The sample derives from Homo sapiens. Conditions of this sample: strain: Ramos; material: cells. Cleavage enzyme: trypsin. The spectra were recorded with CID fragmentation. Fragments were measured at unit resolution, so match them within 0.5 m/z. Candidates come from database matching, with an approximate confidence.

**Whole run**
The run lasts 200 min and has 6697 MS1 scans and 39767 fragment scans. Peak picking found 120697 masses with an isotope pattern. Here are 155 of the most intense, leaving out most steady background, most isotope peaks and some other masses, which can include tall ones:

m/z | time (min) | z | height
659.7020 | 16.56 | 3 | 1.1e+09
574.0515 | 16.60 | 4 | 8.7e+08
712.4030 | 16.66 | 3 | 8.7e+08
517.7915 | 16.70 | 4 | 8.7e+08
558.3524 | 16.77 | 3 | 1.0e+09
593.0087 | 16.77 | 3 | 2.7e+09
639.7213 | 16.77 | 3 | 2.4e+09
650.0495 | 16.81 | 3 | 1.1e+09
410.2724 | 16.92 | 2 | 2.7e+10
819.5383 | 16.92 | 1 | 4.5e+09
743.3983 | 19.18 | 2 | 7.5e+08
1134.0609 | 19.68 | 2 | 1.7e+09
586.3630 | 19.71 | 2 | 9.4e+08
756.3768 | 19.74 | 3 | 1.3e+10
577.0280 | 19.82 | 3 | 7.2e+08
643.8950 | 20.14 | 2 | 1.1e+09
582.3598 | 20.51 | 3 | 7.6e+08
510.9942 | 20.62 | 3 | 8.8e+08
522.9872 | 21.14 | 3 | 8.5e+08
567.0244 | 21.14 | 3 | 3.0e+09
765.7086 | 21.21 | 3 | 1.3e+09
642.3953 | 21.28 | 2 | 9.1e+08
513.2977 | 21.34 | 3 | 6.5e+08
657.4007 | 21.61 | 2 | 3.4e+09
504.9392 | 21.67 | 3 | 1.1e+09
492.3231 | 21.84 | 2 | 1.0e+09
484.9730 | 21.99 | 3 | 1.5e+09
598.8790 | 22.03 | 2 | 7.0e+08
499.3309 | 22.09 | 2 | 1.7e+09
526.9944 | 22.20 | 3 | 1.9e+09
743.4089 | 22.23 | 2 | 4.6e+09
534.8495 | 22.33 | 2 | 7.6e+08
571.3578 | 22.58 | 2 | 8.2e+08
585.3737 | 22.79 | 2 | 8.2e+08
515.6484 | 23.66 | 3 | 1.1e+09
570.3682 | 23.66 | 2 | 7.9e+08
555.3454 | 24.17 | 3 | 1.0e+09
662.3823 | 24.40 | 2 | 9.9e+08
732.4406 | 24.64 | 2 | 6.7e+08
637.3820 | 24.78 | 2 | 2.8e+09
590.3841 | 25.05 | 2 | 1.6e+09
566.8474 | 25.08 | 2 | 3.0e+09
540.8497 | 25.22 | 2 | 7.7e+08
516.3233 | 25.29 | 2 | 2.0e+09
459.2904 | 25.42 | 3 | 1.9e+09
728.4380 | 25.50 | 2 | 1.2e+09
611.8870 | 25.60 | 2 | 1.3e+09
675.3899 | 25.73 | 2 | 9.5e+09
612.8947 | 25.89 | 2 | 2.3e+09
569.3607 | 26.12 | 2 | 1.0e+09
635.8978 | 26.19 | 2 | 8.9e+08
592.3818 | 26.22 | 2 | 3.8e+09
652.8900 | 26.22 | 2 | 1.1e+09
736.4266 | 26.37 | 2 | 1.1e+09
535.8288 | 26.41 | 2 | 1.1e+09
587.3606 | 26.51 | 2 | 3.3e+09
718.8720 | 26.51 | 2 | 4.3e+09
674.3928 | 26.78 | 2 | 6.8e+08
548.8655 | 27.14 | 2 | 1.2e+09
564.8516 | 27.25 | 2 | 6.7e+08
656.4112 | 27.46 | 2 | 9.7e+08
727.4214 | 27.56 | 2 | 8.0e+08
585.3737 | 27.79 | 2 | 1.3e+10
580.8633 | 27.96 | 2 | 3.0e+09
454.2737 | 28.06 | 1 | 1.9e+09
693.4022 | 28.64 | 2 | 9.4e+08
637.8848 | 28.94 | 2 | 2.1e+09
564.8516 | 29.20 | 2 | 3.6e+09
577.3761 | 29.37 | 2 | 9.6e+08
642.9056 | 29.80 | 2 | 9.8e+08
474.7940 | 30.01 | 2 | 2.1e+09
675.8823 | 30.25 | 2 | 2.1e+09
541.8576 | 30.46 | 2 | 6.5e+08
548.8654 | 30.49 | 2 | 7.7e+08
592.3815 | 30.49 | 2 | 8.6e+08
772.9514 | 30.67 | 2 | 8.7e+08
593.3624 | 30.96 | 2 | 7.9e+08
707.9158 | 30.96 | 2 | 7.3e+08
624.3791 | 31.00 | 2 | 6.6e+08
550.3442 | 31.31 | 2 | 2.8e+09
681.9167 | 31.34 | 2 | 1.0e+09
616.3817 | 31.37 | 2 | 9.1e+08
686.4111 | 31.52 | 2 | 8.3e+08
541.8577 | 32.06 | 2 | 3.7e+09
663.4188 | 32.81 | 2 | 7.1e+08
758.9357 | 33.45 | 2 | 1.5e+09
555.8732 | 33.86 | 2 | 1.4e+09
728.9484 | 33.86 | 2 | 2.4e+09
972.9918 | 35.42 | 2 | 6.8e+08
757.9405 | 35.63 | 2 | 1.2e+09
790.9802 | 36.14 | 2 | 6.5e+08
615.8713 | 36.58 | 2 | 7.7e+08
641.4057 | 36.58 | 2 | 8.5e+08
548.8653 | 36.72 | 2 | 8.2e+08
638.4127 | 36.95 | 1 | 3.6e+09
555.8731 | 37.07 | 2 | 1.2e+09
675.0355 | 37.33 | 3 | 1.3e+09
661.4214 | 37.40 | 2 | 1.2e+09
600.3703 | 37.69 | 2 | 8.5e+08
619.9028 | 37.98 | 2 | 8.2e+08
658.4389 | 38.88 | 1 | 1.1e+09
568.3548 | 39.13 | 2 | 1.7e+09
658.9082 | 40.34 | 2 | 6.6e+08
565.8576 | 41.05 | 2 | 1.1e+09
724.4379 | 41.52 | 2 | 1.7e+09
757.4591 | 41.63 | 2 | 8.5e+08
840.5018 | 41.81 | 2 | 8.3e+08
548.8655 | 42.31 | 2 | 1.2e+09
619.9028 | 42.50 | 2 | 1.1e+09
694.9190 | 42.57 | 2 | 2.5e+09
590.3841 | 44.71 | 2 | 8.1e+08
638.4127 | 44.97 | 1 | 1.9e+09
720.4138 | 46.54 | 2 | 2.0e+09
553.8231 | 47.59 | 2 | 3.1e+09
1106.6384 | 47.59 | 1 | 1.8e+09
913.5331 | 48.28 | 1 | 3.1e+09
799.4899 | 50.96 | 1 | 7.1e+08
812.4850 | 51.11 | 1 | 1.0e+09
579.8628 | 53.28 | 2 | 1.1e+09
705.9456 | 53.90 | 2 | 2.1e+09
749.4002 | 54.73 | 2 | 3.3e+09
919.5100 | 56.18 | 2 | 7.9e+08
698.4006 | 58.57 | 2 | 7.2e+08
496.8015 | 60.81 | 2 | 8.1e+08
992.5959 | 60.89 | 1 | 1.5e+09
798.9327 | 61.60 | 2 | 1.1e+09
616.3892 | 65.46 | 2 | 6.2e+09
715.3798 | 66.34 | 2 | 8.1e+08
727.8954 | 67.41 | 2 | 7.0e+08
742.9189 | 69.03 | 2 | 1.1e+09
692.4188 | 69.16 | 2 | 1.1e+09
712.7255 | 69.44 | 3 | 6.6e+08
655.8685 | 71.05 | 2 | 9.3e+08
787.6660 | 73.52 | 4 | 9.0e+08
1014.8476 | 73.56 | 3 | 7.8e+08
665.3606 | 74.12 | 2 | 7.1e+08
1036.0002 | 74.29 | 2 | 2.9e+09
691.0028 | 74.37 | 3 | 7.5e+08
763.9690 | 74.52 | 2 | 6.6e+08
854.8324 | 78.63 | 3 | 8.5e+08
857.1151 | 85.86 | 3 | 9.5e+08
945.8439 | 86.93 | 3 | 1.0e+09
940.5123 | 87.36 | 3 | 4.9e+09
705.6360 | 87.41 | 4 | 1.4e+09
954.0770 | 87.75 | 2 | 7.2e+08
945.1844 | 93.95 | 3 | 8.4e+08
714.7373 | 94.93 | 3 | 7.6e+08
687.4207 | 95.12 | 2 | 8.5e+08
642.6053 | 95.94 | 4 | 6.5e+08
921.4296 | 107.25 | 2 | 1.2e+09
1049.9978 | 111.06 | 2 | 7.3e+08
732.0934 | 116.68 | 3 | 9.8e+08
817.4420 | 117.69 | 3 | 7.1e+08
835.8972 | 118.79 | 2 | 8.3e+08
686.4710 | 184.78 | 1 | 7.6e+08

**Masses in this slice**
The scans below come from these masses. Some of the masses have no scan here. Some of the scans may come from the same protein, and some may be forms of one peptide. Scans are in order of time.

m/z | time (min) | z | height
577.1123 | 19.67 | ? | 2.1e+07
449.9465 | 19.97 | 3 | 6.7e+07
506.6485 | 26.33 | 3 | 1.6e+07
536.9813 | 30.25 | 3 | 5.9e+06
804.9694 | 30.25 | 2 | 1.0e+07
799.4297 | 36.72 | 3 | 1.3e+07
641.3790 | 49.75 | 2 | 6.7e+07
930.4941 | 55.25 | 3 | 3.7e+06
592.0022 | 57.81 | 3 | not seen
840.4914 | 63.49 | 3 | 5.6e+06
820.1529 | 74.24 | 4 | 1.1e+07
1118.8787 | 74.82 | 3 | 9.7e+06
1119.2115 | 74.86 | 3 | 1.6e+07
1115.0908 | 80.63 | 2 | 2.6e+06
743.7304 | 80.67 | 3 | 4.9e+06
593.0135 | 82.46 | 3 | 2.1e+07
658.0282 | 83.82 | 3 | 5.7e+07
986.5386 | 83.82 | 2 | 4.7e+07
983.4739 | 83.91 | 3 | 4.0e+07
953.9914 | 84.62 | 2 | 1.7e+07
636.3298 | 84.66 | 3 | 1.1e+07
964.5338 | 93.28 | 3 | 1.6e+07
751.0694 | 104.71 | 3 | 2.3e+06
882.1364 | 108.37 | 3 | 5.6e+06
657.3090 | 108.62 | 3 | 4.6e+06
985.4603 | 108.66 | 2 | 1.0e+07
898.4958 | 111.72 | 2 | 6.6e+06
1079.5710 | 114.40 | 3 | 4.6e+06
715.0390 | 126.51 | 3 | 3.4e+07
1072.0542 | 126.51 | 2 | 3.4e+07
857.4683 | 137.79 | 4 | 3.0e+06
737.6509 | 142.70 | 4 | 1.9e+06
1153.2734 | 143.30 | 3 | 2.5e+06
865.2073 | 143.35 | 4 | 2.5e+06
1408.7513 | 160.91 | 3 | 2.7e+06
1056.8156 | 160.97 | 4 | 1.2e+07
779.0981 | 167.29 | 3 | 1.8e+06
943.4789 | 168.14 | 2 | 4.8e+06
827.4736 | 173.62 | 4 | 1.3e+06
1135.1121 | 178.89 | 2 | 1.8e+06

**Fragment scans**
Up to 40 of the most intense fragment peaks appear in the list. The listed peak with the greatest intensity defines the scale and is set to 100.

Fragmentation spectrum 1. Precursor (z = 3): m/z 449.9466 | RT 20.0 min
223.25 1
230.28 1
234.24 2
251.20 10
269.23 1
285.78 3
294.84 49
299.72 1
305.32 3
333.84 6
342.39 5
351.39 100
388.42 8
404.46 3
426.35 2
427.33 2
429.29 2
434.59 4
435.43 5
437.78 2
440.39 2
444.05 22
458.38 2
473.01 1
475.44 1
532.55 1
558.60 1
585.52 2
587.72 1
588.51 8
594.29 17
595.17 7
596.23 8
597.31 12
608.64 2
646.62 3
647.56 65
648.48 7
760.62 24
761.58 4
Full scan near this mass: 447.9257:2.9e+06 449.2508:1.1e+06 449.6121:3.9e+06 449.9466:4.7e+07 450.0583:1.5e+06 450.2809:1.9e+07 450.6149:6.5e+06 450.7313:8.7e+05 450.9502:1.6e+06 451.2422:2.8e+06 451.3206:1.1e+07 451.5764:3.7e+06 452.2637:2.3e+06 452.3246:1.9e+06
Possible identities:
  [+304.2071]-VAGDLHK[+304.2071] - 0.50
  something unlisted - 0.50
Protein: Kinectin (KTN1, Q86UP2), if the peptide is right
Annotated peaks:
351.39  y3++
647.56  b4
294.84  y2++
760.62  b5
444.05  parent-H2O+++
588.51  y2
648.48  b4 isotope
761.58  b5 isotope
404.46  b1

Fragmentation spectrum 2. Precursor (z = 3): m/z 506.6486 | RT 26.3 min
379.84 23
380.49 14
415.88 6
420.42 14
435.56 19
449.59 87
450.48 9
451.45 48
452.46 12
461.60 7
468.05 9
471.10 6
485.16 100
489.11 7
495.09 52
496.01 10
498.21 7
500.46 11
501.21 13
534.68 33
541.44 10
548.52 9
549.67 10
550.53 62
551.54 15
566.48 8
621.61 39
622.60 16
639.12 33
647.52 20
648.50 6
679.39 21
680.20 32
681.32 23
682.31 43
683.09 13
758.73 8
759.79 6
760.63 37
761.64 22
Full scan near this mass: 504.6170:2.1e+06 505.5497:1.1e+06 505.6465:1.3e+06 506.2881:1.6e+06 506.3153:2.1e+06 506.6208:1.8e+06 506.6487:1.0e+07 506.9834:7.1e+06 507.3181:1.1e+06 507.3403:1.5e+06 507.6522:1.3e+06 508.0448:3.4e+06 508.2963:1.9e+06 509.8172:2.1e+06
Possible identities:
  [+304.2071]-DQVLHAVK[+304.2071] - 0.99
Protein: Rhotekin-2 (RTKN2, Q8IZC4)
Annotated peaks:
485.16  b6++
449.59  b5++
550.53  y2
451.45  y1
621.61  y3
760.63  b4
534.68  b7++
379.84  y4++
761.64  b4 isotope
647.52  b3
622.60  y3 isotope
551.54  y2 isotope
420.42  b1
452.46  y1 isotope
548.52  b2
758.73  y4
648.50  b3 isotope

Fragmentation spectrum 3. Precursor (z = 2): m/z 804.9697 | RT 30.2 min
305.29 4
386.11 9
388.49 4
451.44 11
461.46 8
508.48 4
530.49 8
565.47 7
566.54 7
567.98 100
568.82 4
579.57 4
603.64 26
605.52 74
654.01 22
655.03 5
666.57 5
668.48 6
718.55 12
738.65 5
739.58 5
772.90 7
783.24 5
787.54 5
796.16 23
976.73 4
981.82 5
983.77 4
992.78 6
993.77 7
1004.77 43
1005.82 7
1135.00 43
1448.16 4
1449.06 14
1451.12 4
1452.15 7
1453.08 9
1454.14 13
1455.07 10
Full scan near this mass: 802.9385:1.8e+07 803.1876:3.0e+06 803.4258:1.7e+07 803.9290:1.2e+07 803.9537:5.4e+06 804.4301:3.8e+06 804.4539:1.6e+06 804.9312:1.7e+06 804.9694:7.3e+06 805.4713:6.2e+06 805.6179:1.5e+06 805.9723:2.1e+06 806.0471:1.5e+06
Possible identities:
  [+42.0106]-METAPK[+304.2071]PGK[+304.2071] - 0.99
Protein: WD repeat-containing protein 46 (WDR46, O15213)
Annotated peaks:
567.98  y5++
605.52  y3
1004.77  b6
1135.00  y5
603.64  y6++
796.16  parent-H2O++
654.01  y7++
718.55  y8++
451.44  y1
386.11  b3-H2O
1005.82  b6 isotope
508.48  y2
976.73  a6

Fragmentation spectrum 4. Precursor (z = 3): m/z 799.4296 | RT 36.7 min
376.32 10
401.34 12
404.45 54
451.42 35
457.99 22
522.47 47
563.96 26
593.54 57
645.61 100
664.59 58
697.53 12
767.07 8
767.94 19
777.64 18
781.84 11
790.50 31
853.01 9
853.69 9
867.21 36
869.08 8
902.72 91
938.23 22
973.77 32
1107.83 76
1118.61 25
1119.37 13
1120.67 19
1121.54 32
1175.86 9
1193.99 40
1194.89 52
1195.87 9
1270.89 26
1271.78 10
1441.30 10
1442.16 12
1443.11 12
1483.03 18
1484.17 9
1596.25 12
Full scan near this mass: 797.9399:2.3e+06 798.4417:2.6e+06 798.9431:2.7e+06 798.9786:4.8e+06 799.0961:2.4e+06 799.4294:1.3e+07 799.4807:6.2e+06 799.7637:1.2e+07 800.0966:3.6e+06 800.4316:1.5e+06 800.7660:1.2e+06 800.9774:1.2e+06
Possible identities:
  [+304.2071]-IQNSSGTDYPDIHAAAK[+304.2071] - 0.99
Protein: Kinetochore-associated protein 1 (KNTC1, P50748)
Annotated peaks:
645.61  y9++
902.72  b14++
1107.83  b8
664.59  y4
593.54  y3
522.47  y2
867.21  b13++
451.42  y1
973.77  b16++
1270.89  b9
563.96  y8++
457.99  y6++
938.23  b15++
401.34  y5++
781.84  y12++
376.32  y8+++
1271.78  b9 isotope
869.08  y14++

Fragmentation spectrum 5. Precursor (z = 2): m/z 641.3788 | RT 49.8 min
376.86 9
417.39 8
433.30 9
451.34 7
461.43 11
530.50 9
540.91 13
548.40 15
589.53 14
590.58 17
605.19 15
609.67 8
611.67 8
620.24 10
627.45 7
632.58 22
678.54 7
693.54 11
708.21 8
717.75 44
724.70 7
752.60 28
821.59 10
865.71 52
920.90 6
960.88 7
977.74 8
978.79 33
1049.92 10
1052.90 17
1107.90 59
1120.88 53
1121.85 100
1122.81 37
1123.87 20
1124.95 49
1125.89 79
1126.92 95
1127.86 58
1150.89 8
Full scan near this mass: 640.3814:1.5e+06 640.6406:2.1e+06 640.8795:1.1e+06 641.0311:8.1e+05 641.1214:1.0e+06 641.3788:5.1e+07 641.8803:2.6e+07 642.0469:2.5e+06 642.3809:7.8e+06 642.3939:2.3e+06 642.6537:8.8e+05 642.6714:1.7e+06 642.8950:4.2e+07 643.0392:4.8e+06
Possible identities:
  [+304.2071]-GVQYLIER - 0.99
Protein: IQ motif and SEC7 domain-containing protein 1 (IQSEC1, Q6DN90)
Annotated peaks:
1107.90  b7
865.71  b5
978.79  b6
752.60  b4
632.58  parent-H2O++
589.53  b3
461.43  b2
693.54  y5
821.59  y6
530.50  y4
417.39  y3
960.88  b6-H2O
724.70  a4

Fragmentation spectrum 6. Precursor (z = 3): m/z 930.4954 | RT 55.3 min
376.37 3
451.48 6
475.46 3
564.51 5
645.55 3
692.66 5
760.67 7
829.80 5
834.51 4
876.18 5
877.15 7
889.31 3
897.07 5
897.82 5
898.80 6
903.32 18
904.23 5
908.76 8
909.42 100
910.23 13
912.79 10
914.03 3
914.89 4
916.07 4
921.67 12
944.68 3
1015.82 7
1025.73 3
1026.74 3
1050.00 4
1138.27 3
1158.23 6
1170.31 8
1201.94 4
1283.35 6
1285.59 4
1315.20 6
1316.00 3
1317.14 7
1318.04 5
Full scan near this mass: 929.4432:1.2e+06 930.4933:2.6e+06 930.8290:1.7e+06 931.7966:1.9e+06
Possible identities:
  [+304.2071]-AVAVDSTGTYM[+15.9949]ATSGLDHQLK[+304.2071] - 0.99
Protein: WD repeat-containing protein 46 (WDR46, O15213)
Annotated peaks:
921.67  y14++
912.79  y14-H2O++
1170.31  b20++
760.67  b5
1015.82  y16++
451.48  y1
1158.23  y19++
564.51  y2
692.66  y3
1201.94  y8
944.68  y5
376.37  b1
645.55  b4
475.46  b2

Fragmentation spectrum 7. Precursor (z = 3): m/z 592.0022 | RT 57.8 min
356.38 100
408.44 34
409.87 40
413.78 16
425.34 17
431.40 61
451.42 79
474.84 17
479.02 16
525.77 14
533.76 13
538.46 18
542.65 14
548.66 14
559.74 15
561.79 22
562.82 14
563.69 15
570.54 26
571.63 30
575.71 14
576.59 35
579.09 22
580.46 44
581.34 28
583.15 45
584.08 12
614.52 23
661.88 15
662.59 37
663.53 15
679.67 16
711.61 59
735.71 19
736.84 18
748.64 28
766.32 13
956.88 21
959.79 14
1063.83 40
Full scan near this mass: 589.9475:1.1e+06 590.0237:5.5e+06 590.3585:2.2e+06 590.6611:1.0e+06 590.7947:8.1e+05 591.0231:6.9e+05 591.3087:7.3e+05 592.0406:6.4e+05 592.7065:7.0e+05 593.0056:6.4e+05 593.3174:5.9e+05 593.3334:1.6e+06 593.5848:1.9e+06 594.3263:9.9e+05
Possible identities:
  [+304.2071]-SQLDISDPYK[+304.2071] - 0.99
Protein: Interferon regulatory factor 4 (IRF4, Q15306)
Annotated peaks:
356.38  y3++
451.42  y1
431.40  b5++
711.61  y3
1063.83  b7
662.59  b9++
571.63  y7++
748.64  b4
614.52  y2
474.84  b6++

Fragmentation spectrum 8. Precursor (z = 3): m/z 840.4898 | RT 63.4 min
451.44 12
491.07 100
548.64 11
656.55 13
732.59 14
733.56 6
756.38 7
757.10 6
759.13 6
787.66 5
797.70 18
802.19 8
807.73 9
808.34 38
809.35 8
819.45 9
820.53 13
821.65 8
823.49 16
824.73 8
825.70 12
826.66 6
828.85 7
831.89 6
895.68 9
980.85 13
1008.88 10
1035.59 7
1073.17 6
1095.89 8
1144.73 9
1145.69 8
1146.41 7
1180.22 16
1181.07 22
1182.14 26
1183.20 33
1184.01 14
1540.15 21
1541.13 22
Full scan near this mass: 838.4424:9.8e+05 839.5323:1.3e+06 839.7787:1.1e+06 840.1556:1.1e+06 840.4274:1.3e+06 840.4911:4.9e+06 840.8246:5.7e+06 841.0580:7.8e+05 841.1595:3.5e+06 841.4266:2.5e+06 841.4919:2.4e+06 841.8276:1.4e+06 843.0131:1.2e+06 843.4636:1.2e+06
Possible identities:
  [+304.2071]-AQVEYLSISEDPK[+304.2071]K[+304.2071] - 0.99
Protein: Protein MMS22-like (MMS22L, Q6ZRQ5)
Annotated peaks:
491.07  y3++
732.59  b4
656.55  y6++
980.85  y3
451.44  y1
548.64  b7++ or y4++
1008.88  y12++
895.68  b5
1095.89  y4
733.56  b4 isotope

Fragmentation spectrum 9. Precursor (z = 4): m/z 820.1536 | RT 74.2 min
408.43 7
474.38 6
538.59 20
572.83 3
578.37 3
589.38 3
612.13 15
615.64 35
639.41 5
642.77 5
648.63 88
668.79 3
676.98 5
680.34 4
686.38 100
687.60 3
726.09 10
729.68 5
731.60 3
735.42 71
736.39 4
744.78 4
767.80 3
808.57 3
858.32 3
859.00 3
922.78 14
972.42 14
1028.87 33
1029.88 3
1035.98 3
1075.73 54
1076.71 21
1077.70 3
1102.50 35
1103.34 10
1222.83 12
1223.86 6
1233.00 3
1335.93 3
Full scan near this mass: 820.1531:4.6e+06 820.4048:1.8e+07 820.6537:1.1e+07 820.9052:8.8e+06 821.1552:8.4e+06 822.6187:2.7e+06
Possible identities:
  [+304.2071]-ISHGHTYDASNLDQVLFPYPEDNGQR - 0.90
Protein: Interferon regulatory factor 4 (IRF4, Q15306)
Annotated peaks:
686.38  b16+++
648.63  b15+++
735.42  b17+++
1075.73  y9
615.64  b14+++
1102.50  b17++
1028.87  b16++
1076.71  y9 isotope
538.59  y9++
612.13  y10++
972.42  b15++
922.78  b14++
1222.83  y10
408.43  y7++
474.38  y4
1223.86  y10 isotope
744.78  b11++
668.79  y11++
589.38  y5
1335.93  y11

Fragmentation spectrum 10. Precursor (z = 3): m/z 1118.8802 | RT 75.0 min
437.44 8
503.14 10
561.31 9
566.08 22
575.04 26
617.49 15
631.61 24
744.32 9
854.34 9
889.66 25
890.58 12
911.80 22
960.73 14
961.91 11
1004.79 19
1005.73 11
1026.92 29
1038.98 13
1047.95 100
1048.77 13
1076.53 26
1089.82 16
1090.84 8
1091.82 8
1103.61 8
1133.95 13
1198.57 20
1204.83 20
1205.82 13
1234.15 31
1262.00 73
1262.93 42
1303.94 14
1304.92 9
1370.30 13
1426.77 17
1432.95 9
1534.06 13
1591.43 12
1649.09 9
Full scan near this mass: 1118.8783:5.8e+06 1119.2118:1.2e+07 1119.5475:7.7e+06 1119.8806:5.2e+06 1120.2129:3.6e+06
Possible identities:
  [+304.2071]-SGAHSFISGLPQGYDTEVDEAGSQLSGGQR - 0.90
Protein: Antigen peptide transporter 1 (TAP1, Q03518)
Annotated peaks:
1047.95  y20++
1262.00  b10
1262.93  b10 isotope
1026.92  b17++
575.04  b9++
1076.53  b18++
889.66  y9
631.61  b10++
911.80  b15++
1198.57  b20++
1204.83  y12
1004.79  b7
1089.82  y11
617.49  y6
1303.94  y13
960.73  y10
1534.06  y15
1205.82  y12 isotope
1133.95  b19++
890.58  y9 isotope
1005.73  b7 isotope
503.14  b7++
744.32  b12++
1649.09  y16
1304.92  y13 isotope
854.34  b14++
1432.95  y14
1091.82  b8
1090.84  y11 isotope

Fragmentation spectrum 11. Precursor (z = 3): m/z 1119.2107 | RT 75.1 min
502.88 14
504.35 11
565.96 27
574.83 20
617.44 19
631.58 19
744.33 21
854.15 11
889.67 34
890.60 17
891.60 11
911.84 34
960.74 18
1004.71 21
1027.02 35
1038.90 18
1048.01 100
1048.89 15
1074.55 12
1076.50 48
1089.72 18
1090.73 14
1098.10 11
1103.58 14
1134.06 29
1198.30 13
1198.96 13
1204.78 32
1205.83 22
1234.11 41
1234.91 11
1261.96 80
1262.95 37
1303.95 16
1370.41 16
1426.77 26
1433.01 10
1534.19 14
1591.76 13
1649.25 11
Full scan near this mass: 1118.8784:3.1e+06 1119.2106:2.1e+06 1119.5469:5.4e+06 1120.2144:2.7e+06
Against scan 10, the neutral mass is about 0.99 Da heavier. The peaks in common include scan 10's y6, y9, y10, y11, y12, y13, y14 and y20++.
Possible identities:
  [+304.2071]-SGAHSFISGLPQ[+0.9840]GYDTEVDEAGSQLSGGQR - 0.85
  something unlisted - 0.15
Protein: Antigen peptide transporter 1 (TAP1, Q03518)
Annotated peaks:
1048.01  y20++
1261.96  b10
1076.50  b18++
1234.11  b21++
1027.02  b17++
911.84  b15++
889.67  y9
1204.78  y12
1134.06  b19++
1426.77  b25++
1205.83  y12 isotope
1004.71  b7
617.44  y6
631.58  b10++
1089.72  y11
960.74  y10
890.60  y9 isotope
1303.95  y13
1370.41  b24++
1090.73  y11 isotope
502.88  b7++
1198.96  b20++
504.35  y5
1433.01  y14

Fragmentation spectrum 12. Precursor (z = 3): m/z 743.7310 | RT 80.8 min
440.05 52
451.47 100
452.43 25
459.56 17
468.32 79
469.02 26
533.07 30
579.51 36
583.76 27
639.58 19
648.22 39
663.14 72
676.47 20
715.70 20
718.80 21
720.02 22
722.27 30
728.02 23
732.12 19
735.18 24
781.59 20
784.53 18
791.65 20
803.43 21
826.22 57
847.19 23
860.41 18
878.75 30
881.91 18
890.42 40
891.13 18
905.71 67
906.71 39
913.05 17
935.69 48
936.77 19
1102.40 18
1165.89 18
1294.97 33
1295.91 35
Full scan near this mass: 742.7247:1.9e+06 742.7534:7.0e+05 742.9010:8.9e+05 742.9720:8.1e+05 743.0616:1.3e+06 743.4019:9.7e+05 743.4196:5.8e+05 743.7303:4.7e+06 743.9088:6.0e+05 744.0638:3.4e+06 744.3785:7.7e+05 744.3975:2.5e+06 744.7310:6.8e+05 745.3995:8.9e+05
Possible identities:
  [+304.2071]-LLMENPYEGPDSQK[+304.2071] - 0.99
Protein: Sister chromatid cohesion protein DCC1 (DSCC1, Q9BVC3)
Annotated peaks:
451.47  y1
663.14  y9++
905.71  b5
826.22  b12++
440.05  y5++
935.69  y6
890.42  b13++
648.22  b8++
579.51  y2
1294.97  b8
533.07  y7++
878.75  y5
583.76  b7++
452.43  y1 isotope
720.02  y10++
781.59  y4
676.47  b9++
791.65  b4
936.77  y6 isotope
1165.89  b7
784.53  y11++

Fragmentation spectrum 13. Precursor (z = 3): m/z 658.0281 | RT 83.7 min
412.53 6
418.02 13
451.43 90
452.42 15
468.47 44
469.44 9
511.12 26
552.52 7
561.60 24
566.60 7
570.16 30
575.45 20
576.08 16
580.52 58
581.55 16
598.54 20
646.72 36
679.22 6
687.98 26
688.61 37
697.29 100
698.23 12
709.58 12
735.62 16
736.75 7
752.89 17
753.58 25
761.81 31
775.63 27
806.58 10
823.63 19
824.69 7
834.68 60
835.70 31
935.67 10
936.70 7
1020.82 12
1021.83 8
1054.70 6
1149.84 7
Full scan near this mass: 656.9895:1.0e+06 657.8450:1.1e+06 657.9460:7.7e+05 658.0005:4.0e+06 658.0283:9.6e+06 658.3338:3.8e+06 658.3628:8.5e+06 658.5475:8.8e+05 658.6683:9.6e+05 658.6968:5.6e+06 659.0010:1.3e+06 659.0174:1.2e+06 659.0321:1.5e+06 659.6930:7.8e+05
Possible identities:
  [+304.2071]-YPGLVWENEEK[+304.2071] - 0.99
Protein: Interferon regulatory factor 4 (IRF4, Q15306)
Annotated peaks:
697.29  b9++
451.43  y1
834.68  b5
580.52  y2
468.47  b1
761.81  b10++
835.70  b5 isotope
570.16  y6++
511.12  b6++
687.98  b9-H2O++
575.45  b7++
823.63  y4
581.55  y2 isotope
735.62  b4
452.42  y1 isotope
418.02  b5++
1020.82  b6
709.58  y3
935.67  y5-NH3
806.58  y4-NH3
469.44  b1 isotope
1021.83  b6 isotope
736.75  b4 isotope
566.60  b7-H2O++
824.69  y4 isotope
1149.84  b7
936.70  y5-NH3 isotope
412.53  y4++

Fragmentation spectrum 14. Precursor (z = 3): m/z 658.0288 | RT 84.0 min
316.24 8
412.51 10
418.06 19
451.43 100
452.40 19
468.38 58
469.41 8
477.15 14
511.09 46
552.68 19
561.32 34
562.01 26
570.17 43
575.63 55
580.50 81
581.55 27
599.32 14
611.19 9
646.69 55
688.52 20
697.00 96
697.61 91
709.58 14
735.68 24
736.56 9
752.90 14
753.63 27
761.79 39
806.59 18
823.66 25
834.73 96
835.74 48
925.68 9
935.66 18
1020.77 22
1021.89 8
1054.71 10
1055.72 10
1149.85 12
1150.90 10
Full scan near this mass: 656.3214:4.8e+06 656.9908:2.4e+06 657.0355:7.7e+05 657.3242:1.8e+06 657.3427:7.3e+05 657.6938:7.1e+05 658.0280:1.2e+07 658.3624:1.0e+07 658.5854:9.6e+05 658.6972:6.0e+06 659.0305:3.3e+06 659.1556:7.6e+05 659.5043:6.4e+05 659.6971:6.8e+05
Same precursor as scan 13 and at about the same time. Shared peaks include that scan's b9++, b10++, y1, y2, y3, y4, y4++ and y6++.
Possible identities:
  [+304.2071]-YPGLVWENEEK[+304.2071] - 0.99
Protein: Interferon regulatory factor 4 (IRF4, Q15306)
Annotated peaks:
451.43  y1
697.00  b9++
834.73  b5
580.50  y2
468.38  b1
575.63  b7++
835.74  b5 isotope
511.09  b6++
570.17  y6++
761.79  b10++
581.55  y2 isotope
823.66  y4
735.68  b4
1020.77  b6
418.06  b5++
452.40  y1 isotope
806.59  y4-NH3
935.66  y5-NH3
709.58  y3
477.15  y5++
1149.85  b7
412.51  y4++
1150.90  b7 isotope
736.56  b4 isotope
469.41  b1 isotope
1021.89  b6 isotope

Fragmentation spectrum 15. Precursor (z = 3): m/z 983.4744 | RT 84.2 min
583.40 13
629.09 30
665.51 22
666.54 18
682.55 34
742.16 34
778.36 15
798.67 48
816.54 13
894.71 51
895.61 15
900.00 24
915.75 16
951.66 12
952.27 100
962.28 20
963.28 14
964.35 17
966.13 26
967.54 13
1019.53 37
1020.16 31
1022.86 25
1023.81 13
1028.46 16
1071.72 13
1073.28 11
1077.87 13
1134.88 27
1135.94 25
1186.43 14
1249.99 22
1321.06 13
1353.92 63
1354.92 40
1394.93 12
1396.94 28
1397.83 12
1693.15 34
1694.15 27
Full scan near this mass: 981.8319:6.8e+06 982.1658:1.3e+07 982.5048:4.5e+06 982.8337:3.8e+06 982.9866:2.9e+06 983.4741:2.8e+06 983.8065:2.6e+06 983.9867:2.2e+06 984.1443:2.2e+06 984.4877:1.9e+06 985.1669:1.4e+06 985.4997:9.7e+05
Possible identities:
  [+304.2071]-DYVPDQPHPEIPYQC[+57.0215]PMTFGPR - 0.99
Protein: Interferon regulatory factor 4 (IRF4, Q15306)
Annotated peaks:
1353.92  y11 or b9
894.71  b5
798.67  y13++ or b11++
742.16  b10++
682.55  b3
1693.15  b12 or y14
629.09  b8++ or y10++
1022.86  b6
964.35  y16++
1028.46  y17++
915.75  y15++
895.61  b5 isotope
583.40  b2
1023.81  b6 isotope

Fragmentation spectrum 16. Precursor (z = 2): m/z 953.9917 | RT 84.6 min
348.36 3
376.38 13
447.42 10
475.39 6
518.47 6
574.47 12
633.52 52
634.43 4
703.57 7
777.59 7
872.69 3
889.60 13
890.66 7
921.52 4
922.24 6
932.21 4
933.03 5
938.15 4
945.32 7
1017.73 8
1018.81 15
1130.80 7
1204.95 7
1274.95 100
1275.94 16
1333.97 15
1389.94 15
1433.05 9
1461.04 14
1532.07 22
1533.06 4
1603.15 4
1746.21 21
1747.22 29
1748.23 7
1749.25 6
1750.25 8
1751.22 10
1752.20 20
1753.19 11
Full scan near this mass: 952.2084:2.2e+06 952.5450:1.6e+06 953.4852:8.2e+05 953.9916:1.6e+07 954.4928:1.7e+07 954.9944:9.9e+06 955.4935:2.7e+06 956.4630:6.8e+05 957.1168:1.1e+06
Possible identities:
  [+304.2071]-AAADGSLQWEVGGWR - 0.99
Protein: RUS family member 1 (RUSF1, Q96GQ5)
Annotated peaks:
1274.95  y11
633.52  b4
1532.07  y14
1275.94  y11 isotope
1018.81  b8
1333.97  b10
1389.94  y12
1461.04  y13
376.38  b1
889.60  y7
574.47  y5
447.42  b2
1433.05  b11
1017.73  y8
1204.95  b9
777.59  b6
945.32  parent-H2O++
703.57  y6
1130.80  y9
475.39  y4
518.47  b3
634.43  b4 isotope
1533.06  y14 isotope
348.36  a1

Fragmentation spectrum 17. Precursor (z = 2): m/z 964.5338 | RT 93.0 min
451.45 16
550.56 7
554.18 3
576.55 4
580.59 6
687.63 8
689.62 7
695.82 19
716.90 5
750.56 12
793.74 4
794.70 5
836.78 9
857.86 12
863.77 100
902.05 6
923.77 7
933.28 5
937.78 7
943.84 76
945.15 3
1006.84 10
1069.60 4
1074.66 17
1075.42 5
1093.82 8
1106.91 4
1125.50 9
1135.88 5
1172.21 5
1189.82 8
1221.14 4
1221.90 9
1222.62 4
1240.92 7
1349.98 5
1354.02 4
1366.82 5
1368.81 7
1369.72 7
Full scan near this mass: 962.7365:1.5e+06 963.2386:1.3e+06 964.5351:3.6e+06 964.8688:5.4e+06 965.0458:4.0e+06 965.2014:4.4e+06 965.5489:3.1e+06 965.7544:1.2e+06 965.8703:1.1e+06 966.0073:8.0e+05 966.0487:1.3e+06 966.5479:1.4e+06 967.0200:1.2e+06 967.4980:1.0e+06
Possible identities: unknown

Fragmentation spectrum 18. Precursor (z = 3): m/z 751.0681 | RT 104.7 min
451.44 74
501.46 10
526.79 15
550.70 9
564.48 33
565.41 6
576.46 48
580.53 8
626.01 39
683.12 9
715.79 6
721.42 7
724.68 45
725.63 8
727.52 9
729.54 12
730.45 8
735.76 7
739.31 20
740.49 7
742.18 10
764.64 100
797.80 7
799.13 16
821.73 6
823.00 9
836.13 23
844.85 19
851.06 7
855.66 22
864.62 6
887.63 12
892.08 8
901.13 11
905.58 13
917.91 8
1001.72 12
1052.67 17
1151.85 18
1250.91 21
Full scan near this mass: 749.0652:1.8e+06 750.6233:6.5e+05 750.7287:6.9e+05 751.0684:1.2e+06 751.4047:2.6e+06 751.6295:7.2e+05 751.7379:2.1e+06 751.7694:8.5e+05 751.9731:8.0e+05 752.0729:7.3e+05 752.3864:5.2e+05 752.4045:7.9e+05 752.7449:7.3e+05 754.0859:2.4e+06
Possible identities:
  [+304.2071]-IQDDEFVVNYC[+57.0215]LK[+304.2071] - 0.99
Protein: Kinetochore-associated protein 1 (KNTC1, P50748)
Annotated peaks:
764.64  b10++
451.44  y1
576.46  b7++
724.68  y3
626.01  b8++
564.48  y2
1250.91  b8
844.85  b11++ or y11-H2O++
1151.85  b7
1052.67  b6
526.79  b6++
905.58  b5
887.63  y4
729.54  y9-H2O++
1001.72  y5
901.13  b12++
501.46  y5++
683.12  b9++
917.91  y12++
892.08  b12-H2O++
725.63  y3 isotope
565.41  y2 isotope

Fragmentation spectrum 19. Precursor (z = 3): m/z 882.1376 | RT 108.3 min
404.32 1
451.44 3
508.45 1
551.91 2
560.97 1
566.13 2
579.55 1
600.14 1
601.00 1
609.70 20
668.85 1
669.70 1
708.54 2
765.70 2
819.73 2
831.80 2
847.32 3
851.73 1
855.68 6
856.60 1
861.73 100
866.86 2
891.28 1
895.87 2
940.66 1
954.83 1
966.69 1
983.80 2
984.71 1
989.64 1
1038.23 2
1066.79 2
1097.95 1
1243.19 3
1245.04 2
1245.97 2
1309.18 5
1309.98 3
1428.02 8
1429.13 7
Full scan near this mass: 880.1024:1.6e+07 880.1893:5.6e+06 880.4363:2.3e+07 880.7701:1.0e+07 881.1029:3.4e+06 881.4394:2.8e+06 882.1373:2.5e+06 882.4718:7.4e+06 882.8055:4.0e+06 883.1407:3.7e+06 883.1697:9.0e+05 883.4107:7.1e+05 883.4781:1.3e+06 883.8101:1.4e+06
Possible identities:
  [+304.2071]-VFVDIEFTGDPHQFEQK[+304.2071] - 0.99
Protein: Ubiquitin conjugation factor E4 A (UBE4A, Q14139)
Annotated peaks:
861.73  b5-NH3
609.70  y7++
1428.02  b10
1429.13  b10 isotope
855.68  y4
451.44  y1
765.70  b4
983.80  y5
708.54  y3
856.60  y4 isotope
984.71  y5 isotope

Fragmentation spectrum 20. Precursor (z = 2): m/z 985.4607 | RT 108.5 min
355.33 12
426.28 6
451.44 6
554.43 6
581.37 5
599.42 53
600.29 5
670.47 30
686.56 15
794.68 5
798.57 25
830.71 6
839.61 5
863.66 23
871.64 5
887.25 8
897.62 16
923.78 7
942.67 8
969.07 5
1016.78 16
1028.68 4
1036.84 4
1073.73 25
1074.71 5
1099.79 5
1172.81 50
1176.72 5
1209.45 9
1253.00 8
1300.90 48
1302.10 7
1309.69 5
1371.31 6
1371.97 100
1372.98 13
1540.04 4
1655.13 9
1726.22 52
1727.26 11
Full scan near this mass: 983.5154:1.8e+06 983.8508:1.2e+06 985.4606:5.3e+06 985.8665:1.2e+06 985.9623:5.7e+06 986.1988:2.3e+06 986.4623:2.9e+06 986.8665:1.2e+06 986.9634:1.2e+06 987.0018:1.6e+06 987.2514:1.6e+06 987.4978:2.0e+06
Possible identities:
  [+304.2071]-GC[+57.0215]YWAMVQAPADAPE - 0.99
Protein: Antigen peptide transporter 1 (TAP1, Q03518)
Annotated peaks:
1371.97  b9
599.42  y6
1726.22  b13
1172.81  b7
1300.90  b8
670.47  y7
798.57  y8
1073.73  b6
897.62  y9
1372.98  b9 isotope
1727.26  b13 isotope
1655.13  b12
942.67  b5
581.37  y6-H2O
600.29  y6 isotope
1099.79  y11
871.64  b4
1074.71  b6 isotope
1028.68  y10
1540.04  b11

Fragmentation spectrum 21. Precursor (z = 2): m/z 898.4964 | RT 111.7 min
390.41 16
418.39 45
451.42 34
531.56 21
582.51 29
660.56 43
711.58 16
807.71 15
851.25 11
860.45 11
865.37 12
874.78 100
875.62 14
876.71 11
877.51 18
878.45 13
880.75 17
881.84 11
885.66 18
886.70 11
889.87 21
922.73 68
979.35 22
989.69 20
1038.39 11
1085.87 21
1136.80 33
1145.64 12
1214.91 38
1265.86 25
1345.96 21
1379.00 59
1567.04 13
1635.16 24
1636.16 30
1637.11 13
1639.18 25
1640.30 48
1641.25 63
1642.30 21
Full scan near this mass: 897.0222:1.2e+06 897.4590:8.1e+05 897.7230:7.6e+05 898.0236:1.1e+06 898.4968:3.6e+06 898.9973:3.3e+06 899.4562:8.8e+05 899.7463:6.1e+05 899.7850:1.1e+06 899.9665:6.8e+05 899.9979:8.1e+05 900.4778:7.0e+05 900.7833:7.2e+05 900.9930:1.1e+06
Possible identities:
  [+304.2071]-ILEFDYEMK[+304.2071] - 0.99
Protein: Sister chromatid cohesion protein DCC1 (DSCC1, Q9BVC3)
Annotated peaks:
874.78  y4
922.73  b5
1379.00  y8
418.39  b1
660.56  b3
1214.91  b7
451.42  y1
1136.80  y6
582.51  y2
1265.86  y7
1345.96  b8
1085.87  b6
531.56  b2
889.87  parent-H2O++
989.69  y5
390.41  a1
711.58  y3
807.71  b4
875.62  y4 isotope

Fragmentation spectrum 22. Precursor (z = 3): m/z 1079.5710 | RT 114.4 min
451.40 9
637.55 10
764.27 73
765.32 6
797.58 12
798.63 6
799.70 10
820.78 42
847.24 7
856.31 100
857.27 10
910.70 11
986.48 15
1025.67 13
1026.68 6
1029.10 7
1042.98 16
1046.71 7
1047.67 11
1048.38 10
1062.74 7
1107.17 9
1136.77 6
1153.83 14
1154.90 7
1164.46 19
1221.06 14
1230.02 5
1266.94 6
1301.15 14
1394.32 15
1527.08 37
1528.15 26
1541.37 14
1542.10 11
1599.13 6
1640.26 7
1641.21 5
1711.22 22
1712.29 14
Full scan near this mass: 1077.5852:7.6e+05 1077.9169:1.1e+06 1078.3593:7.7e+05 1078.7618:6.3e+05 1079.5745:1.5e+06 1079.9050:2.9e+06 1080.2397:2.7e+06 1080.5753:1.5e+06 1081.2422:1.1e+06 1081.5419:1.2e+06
Possible identities:
  [+304.2071]-EK[+304.2071]WTEEDIAPYIQDLC[+57.0215]GEK[+304.2071] - 0.99
Protein: Sister chromatid cohesion protein DCC1 (DSCC1, Q9BVC3)
Annotated peaks:
856.31  y12++ or b9++
764.27  y10++ or b7++
820.78  b8++
1527.08  y10 or b7
1711.22  b9 or y12
1164.46  b14++
1042.98  b12++ or y15++
986.48  b11++
1301.15  b16++
1153.83  y7 or b4
1221.06  b15++
1025.67  y6
797.58  y4
910.70  y5
799.70  y11++
637.55  y3
451.40  y1
1640.26  b8
1026.68  y6 isotope
798.63  y4 isotope
1266.94  y8
1641.21  b8 isotope

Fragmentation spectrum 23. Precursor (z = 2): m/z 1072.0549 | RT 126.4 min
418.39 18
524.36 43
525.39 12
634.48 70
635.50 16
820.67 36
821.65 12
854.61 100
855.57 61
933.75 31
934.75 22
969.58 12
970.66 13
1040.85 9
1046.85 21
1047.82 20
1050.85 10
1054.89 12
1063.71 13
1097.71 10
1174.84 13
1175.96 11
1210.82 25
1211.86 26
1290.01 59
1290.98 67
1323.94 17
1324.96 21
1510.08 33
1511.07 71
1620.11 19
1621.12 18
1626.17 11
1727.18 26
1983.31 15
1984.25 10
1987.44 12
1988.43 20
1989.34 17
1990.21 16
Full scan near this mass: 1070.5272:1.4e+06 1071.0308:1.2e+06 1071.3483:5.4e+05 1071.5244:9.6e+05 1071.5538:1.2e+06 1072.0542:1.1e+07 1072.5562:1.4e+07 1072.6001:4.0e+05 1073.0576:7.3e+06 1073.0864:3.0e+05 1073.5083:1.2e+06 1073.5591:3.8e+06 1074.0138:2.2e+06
Possible identities:
  [+304.2071]-LTDWILQDGSADTFTR - 0.99
Protein: Antigen peptide transporter 1 (TAP1, Q03518)
Annotated peaks:
854.61  y8
634.48  b3
855.57  y8 isotope
1290.01  b8
524.36  y4
820.67  b4
1510.08  y13
933.75  b5
1210.82  y11
934.75  b5 isotope
1046.85  b6
1620.11  b12
1621.12  b12 isotope
418.39  b1
1323.94  y12
635.50  b3 isotope
1174.84  b7
821.65  b4 isotope
969.58  y9
525.39  y4 isotope
1175.96  b7 isotope
1097.71  y10

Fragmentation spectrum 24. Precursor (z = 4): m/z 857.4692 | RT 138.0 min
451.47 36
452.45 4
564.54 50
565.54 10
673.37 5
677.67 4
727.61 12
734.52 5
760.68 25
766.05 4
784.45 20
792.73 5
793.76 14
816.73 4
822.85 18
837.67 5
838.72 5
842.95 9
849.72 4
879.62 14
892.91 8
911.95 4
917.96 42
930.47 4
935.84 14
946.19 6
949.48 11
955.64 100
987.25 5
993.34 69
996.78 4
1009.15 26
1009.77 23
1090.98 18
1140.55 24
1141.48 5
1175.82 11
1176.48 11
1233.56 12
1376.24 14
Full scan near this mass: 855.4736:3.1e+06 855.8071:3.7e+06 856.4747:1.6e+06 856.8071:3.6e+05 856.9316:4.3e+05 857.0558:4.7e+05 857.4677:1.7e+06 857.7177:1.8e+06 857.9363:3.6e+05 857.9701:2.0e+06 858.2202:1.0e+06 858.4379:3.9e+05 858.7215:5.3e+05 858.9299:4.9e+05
Possible identities:
  [+304.2071]-INEVSSSDDK[+304.2071]DAFYVADLGDILK[+304.2071] - 0.99
Protein: Ornithine decarboxylase (ODC1, P11926)
Annotated peaks:
564.54  y2
451.47  y1
1009.15  b13++
760.68  b4
1140.55  b15++
1090.98  b14++
935.84  b12++
1233.56  b17++ or b9-H2O
1175.82  b16++
565.54  y2 isotope
842.95  b10++
792.73  y4
452.45  y1 isotope
849.72  y5
677.67  y3

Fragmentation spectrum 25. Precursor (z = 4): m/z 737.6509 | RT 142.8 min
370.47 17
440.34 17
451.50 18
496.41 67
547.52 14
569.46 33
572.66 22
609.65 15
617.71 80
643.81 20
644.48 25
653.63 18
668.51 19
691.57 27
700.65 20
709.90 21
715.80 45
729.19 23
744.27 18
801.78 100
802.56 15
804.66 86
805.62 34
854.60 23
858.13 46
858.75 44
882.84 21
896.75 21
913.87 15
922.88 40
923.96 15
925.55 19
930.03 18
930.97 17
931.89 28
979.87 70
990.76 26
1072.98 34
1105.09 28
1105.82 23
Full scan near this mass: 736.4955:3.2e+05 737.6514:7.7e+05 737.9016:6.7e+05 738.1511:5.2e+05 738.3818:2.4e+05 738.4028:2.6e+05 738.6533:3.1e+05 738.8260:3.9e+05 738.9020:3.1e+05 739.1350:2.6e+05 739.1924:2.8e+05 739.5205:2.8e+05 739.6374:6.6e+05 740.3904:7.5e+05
Possible identities:
  [+304.2071]-EISGLWNELDSLK[+304.2071]DAVEHQR - 0.99
Protein: Kinectin (KTN1, Q86UP2)
Annotated peaks:
801.78  y11++
804.66  b5
979.87  y14++
858.13  y12++
715.80  y15+++
922.88  y13++
805.62  b5 isotope
1072.98  y15++
569.46  y4
691.57  b4
990.76  b6
854.60  y7
572.66  y12+++
882.84  b18+++
700.65  y9++
925.55  b19+++
668.51  y5
744.27  y10++
653.63  y14+++
440.34  y3
370.47  y6++
547.52  b2

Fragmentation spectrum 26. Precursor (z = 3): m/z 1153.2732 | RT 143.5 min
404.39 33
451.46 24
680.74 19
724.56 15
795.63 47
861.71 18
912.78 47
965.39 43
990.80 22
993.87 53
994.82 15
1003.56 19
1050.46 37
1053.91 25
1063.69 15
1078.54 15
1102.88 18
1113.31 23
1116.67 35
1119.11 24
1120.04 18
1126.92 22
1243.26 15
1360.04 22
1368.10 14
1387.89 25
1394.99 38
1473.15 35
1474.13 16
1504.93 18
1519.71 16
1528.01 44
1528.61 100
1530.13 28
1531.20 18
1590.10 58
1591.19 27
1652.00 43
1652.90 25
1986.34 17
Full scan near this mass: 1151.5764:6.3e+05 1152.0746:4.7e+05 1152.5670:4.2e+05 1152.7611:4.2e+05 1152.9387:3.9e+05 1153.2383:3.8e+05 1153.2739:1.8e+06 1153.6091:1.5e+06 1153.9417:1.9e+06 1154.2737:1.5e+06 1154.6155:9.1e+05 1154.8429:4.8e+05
Possible identities:
  [+304.2071]-VPLNTC[+57.0215]LQELGPLEPEEMIEHC[+57.0215]LK[+304.2071] - 0.90
Protein: Sister chromatid cohesion protein DCC1 (DSCC1, Q9BVC3)
Annotated peaks:
1590.10  y10
993.87  y14++
795.63  y10++
1528.01  y23++
965.39  y13++
1050.46  y15++
1473.15  b10
404.39  b1
1530.13  b11
1591.19  y10 isotope
451.46  y1
1360.04  b9
990.80  y5
680.74  b9++
1102.88  b7
1531.20  b11 isotope
861.71  y4
1986.34  y14
1474.13  b10 isotope
724.56  y3
1368.10  b21++

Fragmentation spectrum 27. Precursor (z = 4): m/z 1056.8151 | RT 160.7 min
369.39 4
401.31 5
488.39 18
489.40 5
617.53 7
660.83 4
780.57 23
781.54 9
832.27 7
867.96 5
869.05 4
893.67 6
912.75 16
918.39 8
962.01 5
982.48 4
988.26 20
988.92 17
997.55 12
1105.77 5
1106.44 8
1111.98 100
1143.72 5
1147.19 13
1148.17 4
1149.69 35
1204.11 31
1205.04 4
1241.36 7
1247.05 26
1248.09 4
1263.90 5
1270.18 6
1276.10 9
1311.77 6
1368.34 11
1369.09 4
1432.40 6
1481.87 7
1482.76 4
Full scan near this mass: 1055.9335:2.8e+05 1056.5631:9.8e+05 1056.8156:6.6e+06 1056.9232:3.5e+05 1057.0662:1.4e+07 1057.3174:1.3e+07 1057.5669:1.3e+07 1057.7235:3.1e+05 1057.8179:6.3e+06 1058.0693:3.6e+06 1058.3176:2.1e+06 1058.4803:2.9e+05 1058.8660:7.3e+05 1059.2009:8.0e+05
Possible identities:
  [+304.2071]-K[+304.2071]PC[+57.0215]VLILDDATSALDANSQLQVEQLLYESPER - 0.90
Protein: Antigen peptide transporter 1 (TAP1, Q03518)
Annotated peaks:
1204.11  b17++
780.57  y6
488.39  y4
997.55  b13++
781.54  y6 isotope
918.39  b11++
832.27  b9++
617.53  y5
893.67  y7
962.01  b12++
867.96  b10++
1263.90  y10
401.31  y3
489.40  y4 isotope
660.83  b6++
369.39  b1++

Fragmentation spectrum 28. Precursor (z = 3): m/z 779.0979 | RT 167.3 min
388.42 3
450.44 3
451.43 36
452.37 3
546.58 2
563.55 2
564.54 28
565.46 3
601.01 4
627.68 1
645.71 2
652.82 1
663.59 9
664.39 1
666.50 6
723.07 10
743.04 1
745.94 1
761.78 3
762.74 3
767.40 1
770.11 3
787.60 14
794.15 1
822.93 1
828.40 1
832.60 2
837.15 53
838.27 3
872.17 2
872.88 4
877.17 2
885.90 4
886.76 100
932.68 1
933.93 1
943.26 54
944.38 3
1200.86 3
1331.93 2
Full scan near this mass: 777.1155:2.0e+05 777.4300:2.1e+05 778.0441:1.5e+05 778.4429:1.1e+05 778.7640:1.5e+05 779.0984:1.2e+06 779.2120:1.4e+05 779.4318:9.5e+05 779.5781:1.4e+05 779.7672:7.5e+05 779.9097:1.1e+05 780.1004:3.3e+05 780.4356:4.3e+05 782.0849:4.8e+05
Possible identities:
  [+304.2071]-LDPYDYEMIEVVLK[+304.2071] - 0.90
Protein: Kinetochore-associated protein 1 (KNTC1, P50748)
Annotated peaks:
886.76  b12++
943.26  b13++
837.15  b11++
451.43  y1
564.54  y2
787.60  b10++
723.07  b9++
663.59  y3
666.50  b8++
601.01  b7++
452.37  y1 isotope
762.74  y4
565.46  y2 isotope
1200.86  b7
1331.93  b8
546.58  y2-H2O
664.39  y3 isotope

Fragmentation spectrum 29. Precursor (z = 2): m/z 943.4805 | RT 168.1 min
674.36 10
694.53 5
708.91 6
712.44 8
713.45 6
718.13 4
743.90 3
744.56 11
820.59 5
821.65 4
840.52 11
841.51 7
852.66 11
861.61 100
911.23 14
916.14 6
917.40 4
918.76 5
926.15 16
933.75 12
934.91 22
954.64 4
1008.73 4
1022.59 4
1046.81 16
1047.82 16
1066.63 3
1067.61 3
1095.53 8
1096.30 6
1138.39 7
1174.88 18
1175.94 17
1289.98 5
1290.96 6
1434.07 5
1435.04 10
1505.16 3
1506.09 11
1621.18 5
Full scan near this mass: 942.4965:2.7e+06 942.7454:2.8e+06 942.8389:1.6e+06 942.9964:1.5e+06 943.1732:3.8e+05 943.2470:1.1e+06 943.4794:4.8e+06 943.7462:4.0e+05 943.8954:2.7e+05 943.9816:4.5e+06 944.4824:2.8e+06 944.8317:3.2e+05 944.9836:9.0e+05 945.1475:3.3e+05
Against scan 23, this peptide measures about 257.15 Da lighter. The peaks in common include that scan's b4, b5, b6, b7 and b8. Shifted by that mass: that scan's y9 to 712.44 (y7 here), y10 to 840.52 (y8 here), y12 to 1066.63 (y10 here).
Possible identities:
  [+304.2071]-LTDWILQDGSADTF - 0.99
Protein: Antigen peptide transporter 1 (TAP1, Q03518)
Annotated peaks:
934.91  parent-H2O++
1174.88  b7
1046.81  b6
933.75  b5
840.52  y8
712.44  y7
841.51  y8 isotope
694.53  y7-H2O
820.59  b4
1434.07  b10
1289.98  b8
1066.63  y10

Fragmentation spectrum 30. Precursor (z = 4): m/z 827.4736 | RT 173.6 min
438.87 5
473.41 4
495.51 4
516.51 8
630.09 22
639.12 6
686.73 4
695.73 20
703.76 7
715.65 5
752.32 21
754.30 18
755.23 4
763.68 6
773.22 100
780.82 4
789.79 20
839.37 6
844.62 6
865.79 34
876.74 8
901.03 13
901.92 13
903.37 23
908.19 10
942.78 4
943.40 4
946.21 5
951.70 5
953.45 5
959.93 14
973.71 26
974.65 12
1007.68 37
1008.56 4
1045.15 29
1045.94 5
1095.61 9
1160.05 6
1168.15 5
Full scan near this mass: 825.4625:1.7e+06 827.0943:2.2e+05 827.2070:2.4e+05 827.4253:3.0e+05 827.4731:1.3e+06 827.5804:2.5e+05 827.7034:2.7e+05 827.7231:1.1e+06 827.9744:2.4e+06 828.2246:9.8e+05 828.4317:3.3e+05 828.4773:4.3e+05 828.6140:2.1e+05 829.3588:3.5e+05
Possible identities:
  [+304.2071]-TVEELLETGLIQVATK[+304.2071]EEELNAIR - 0.99
Protein: Kinectin (KTN1, Q86UP2)
Annotated peaks:
865.79  b13++
973.71  y8
903.37  y13++
752.32  b11++
789.79  y11++
695.73  b10++
754.30  y10++
959.93  y14++
901.03  b14++
974.65  y8 isotope
1095.61  y17++
876.74  b5
703.76  y9++
839.37  y12++
1160.05  y18++
844.62  y7
763.68  b4
715.65  y6
1168.15  b16++
942.78  b15-H2O++
473.41  y4

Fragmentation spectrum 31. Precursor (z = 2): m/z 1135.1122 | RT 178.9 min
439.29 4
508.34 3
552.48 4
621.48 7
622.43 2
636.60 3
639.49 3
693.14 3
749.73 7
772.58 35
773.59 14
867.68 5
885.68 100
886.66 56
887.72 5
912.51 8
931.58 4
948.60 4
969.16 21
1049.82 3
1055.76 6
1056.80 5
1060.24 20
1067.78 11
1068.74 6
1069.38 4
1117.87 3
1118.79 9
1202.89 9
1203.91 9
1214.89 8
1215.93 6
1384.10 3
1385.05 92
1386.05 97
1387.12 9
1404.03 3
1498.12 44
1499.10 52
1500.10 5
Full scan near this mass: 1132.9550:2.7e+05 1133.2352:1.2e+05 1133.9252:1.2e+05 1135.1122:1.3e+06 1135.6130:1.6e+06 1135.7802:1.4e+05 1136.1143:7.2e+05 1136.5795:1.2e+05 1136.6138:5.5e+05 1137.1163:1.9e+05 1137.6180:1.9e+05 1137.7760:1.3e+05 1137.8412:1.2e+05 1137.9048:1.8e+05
Possible identities:
  [+304.2071]-SSTDTASIFGIIPDIISLD - 0.90
Protein: E3 SUMO-protein ligase PIAS1 (PIAS1, O75925)
Annotated peaks:
885.68  y8
1386.05  b11 isotope
1385.05  b11
886.66  y8 isotope
1498.12  b12
772.58  y7
773.59  y7 isotope
1067.78  b8
1202.89  y11
1214.89  b9
1068.74  b8 isotope
1215.93  b9 isotope
1055.76  y10
552.48  a3
1049.82  b8-H2O

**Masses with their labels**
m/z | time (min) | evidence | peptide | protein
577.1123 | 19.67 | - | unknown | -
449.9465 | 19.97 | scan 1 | [+304.2071]-VAGDLHK[+304.2071] (uncertain) | KTN1, if the peptide is right
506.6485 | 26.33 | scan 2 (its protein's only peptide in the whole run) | [+304.2071]-DQVLHAVK[+304.2071] | RTKN2 (rests on one peptide)
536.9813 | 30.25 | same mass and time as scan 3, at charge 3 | [+42.0106]-METAPK[+304.2071]PGK[+304.2071] | WDR46
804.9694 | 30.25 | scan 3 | [+42.0106]-METAPK[+304.2071]PGK[+304.2071] | WDR46
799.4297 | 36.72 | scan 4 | [+304.2071]-IQNSSGTDYPDIHAAAK[+304.2071] | KNTC1
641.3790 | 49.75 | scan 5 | [+304.2071]-GVQYLIER | IQSEC1
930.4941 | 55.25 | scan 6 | [+304.2071]-AVAVDSTGTYM[+15.9949]ATSGLDHQLK[+304.2071] | WDR46
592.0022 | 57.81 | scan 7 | [+304.2071]-SQLDISDPYK[+304.2071] | IRF4
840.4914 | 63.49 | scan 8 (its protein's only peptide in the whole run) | [+304.2071]-AQVEYLSISEDPK[+304.2071]K[+304.2071] | MMS22L (rests on one peptide)
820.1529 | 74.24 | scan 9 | [+304.2071]-ISHGHTYDASNLDQVLFPYPEDNGQR | IRF4
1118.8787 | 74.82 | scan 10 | [+304.2071]-SGAHSFISGLPQGYDTEVDEAGSQLSGGQR | TAP1
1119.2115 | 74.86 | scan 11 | [+304.2071]-SGAHSFISGLPQ[+0.9840]GYDTEVDEAGSQLSGGQR | TAP1
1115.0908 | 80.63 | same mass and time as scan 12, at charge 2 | [+304.2071]-LLMENPYEGPDSQK[+304.2071] | DSCC1
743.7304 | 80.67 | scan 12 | [+304.2071]-LLMENPYEGPDSQK[+304.2071] | DSCC1
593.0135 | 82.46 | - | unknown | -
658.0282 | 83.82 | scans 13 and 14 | [+304.2071]-YPGLVWENEEK[+304.2071] | IRF4
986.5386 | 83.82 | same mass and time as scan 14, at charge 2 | [+304.2071]-YPGLVWENEEK[+304.2071] | IRF4
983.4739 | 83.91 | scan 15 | [+304.2071]-DYVPDQPHPEIPYQC[+57.0215]PMTFGPR | IRF4
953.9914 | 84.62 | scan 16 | [+304.2071]-AAADGSLQWEVGGWR | RUSF1
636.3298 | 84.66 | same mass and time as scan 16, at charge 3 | [+304.2071]-AAADGSLQWEVGGWR | RUSF1
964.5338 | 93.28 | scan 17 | unknown | -
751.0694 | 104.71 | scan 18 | [+304.2071]-IQDDEFVVNYC[+57.0215]LK[+304.2071] | KNTC1
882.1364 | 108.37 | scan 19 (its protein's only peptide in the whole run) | [+304.2071]-VFVDIEFTGDPHQFEQK[+304.2071] | UBE4A (rests on one peptide)
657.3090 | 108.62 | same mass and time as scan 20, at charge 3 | [+304.2071]-GC[+57.0215]YWAMVQAPADAPE | TAP1
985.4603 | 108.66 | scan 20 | [+304.2071]-GC[+57.0215]YWAMVQAPADAPE | TAP1
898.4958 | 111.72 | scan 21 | [+304.2071]-ILEFDYEMK[+304.2071] | DSCC1
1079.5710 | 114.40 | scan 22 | [+304.2071]-EK[+304.2071]WTEEDIAPYIQDLC[+57.0215]GEK[+304.2071] | DSCC1
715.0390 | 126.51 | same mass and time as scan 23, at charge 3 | [+304.2071]-LTDWILQDGSADTFTR | TAP1
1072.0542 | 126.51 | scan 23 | [+304.2071]-LTDWILQDGSADTFTR | TAP1
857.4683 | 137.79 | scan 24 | [+304.2071]-INEVSSSDDK[+304.2071]DAFYVADLGDILK[+304.2071] | ODC1
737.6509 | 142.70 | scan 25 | [+304.2071]-EISGLWNELDSLK[+304.2071]DAVEHQR | KTN1
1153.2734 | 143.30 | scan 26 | [+304.2071]-VPLNTC[+57.0215]LQELGPLEPEEMIEHC[+57.0215]LK[+304.2071] | DSCC1
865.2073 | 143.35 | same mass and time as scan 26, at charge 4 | [+304.2071]-VPLNTC[+57.0215]LQELGPLEPEEMIEHC[+57.0215]LK[+304.2071] | DSCC1
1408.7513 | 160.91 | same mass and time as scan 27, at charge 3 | [+304.2071]-K[+304.2071]PC[+57.0215]VLILDDATSALDANSQLQVEQLLYESPER | TAP1
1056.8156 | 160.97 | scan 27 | [+304.2071]-K[+304.2071]PC[+57.0215]VLILDDATSALDANSQLQVEQLLYESPER | TAP1
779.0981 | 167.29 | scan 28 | [+304.2071]-LDPYDYEMIEVVLK[+304.2071] | KNTC1
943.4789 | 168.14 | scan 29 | [+304.2071]-LTDWILQDGSADTF | TAP1
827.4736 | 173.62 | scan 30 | [+304.2071]-TVEELLETGLIQVATK[+304.2071]EEELNAIR | KTN1
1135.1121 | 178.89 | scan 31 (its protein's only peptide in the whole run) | [+304.2071]-SSTDTASIFGIIPDIISLD | PIAS1 (rests on one peptide)

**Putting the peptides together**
- Scans 3 and 6: 2 peptides of WD repeat-containing protein 46 (WDR46, O15213). These scans cover residues 1-9 and 364-384 of its 610 residues.
- Scans 4, 18 and 28: 3 peptides of Kinetochore-associated protein 1 (KNTC1, P50748). These scans cover residues 465-477, 1522-1535 and 1786-1802 of its 2209 residues.
- Scans 7, 9, 13, 14 and 15: 4 peptides of Interferon regulatory factor 4 (IRF4, Q15306). These scans cover residues 37-47, 114-123, 180-201 and 276-301 of its 451 residues.
- Scans 10, 11, 20, 23, 27 and 29: 5 peptides of Antigen peptide transporter 1 (TAP1, Q03518). These scans cover residues 211-226, 619-648, 660-691 and 734-748 of its 748 residues.
- Scans 12, 21, 22 and 26: 4 peptides of Sister chromatid cohesion protein DCC1 (DSCC1, Q9BVC3). These scans cover residues 141-154, 197-205, 224-247 and 346-364 of its 393 residues.
- Scans 25 and 30: 2 peptides of Kinectin (KTN1, Q86UP2). These scans cover residues 746-769 and 1007-1026 of its 1357 residues. Scan 1 may belong here too.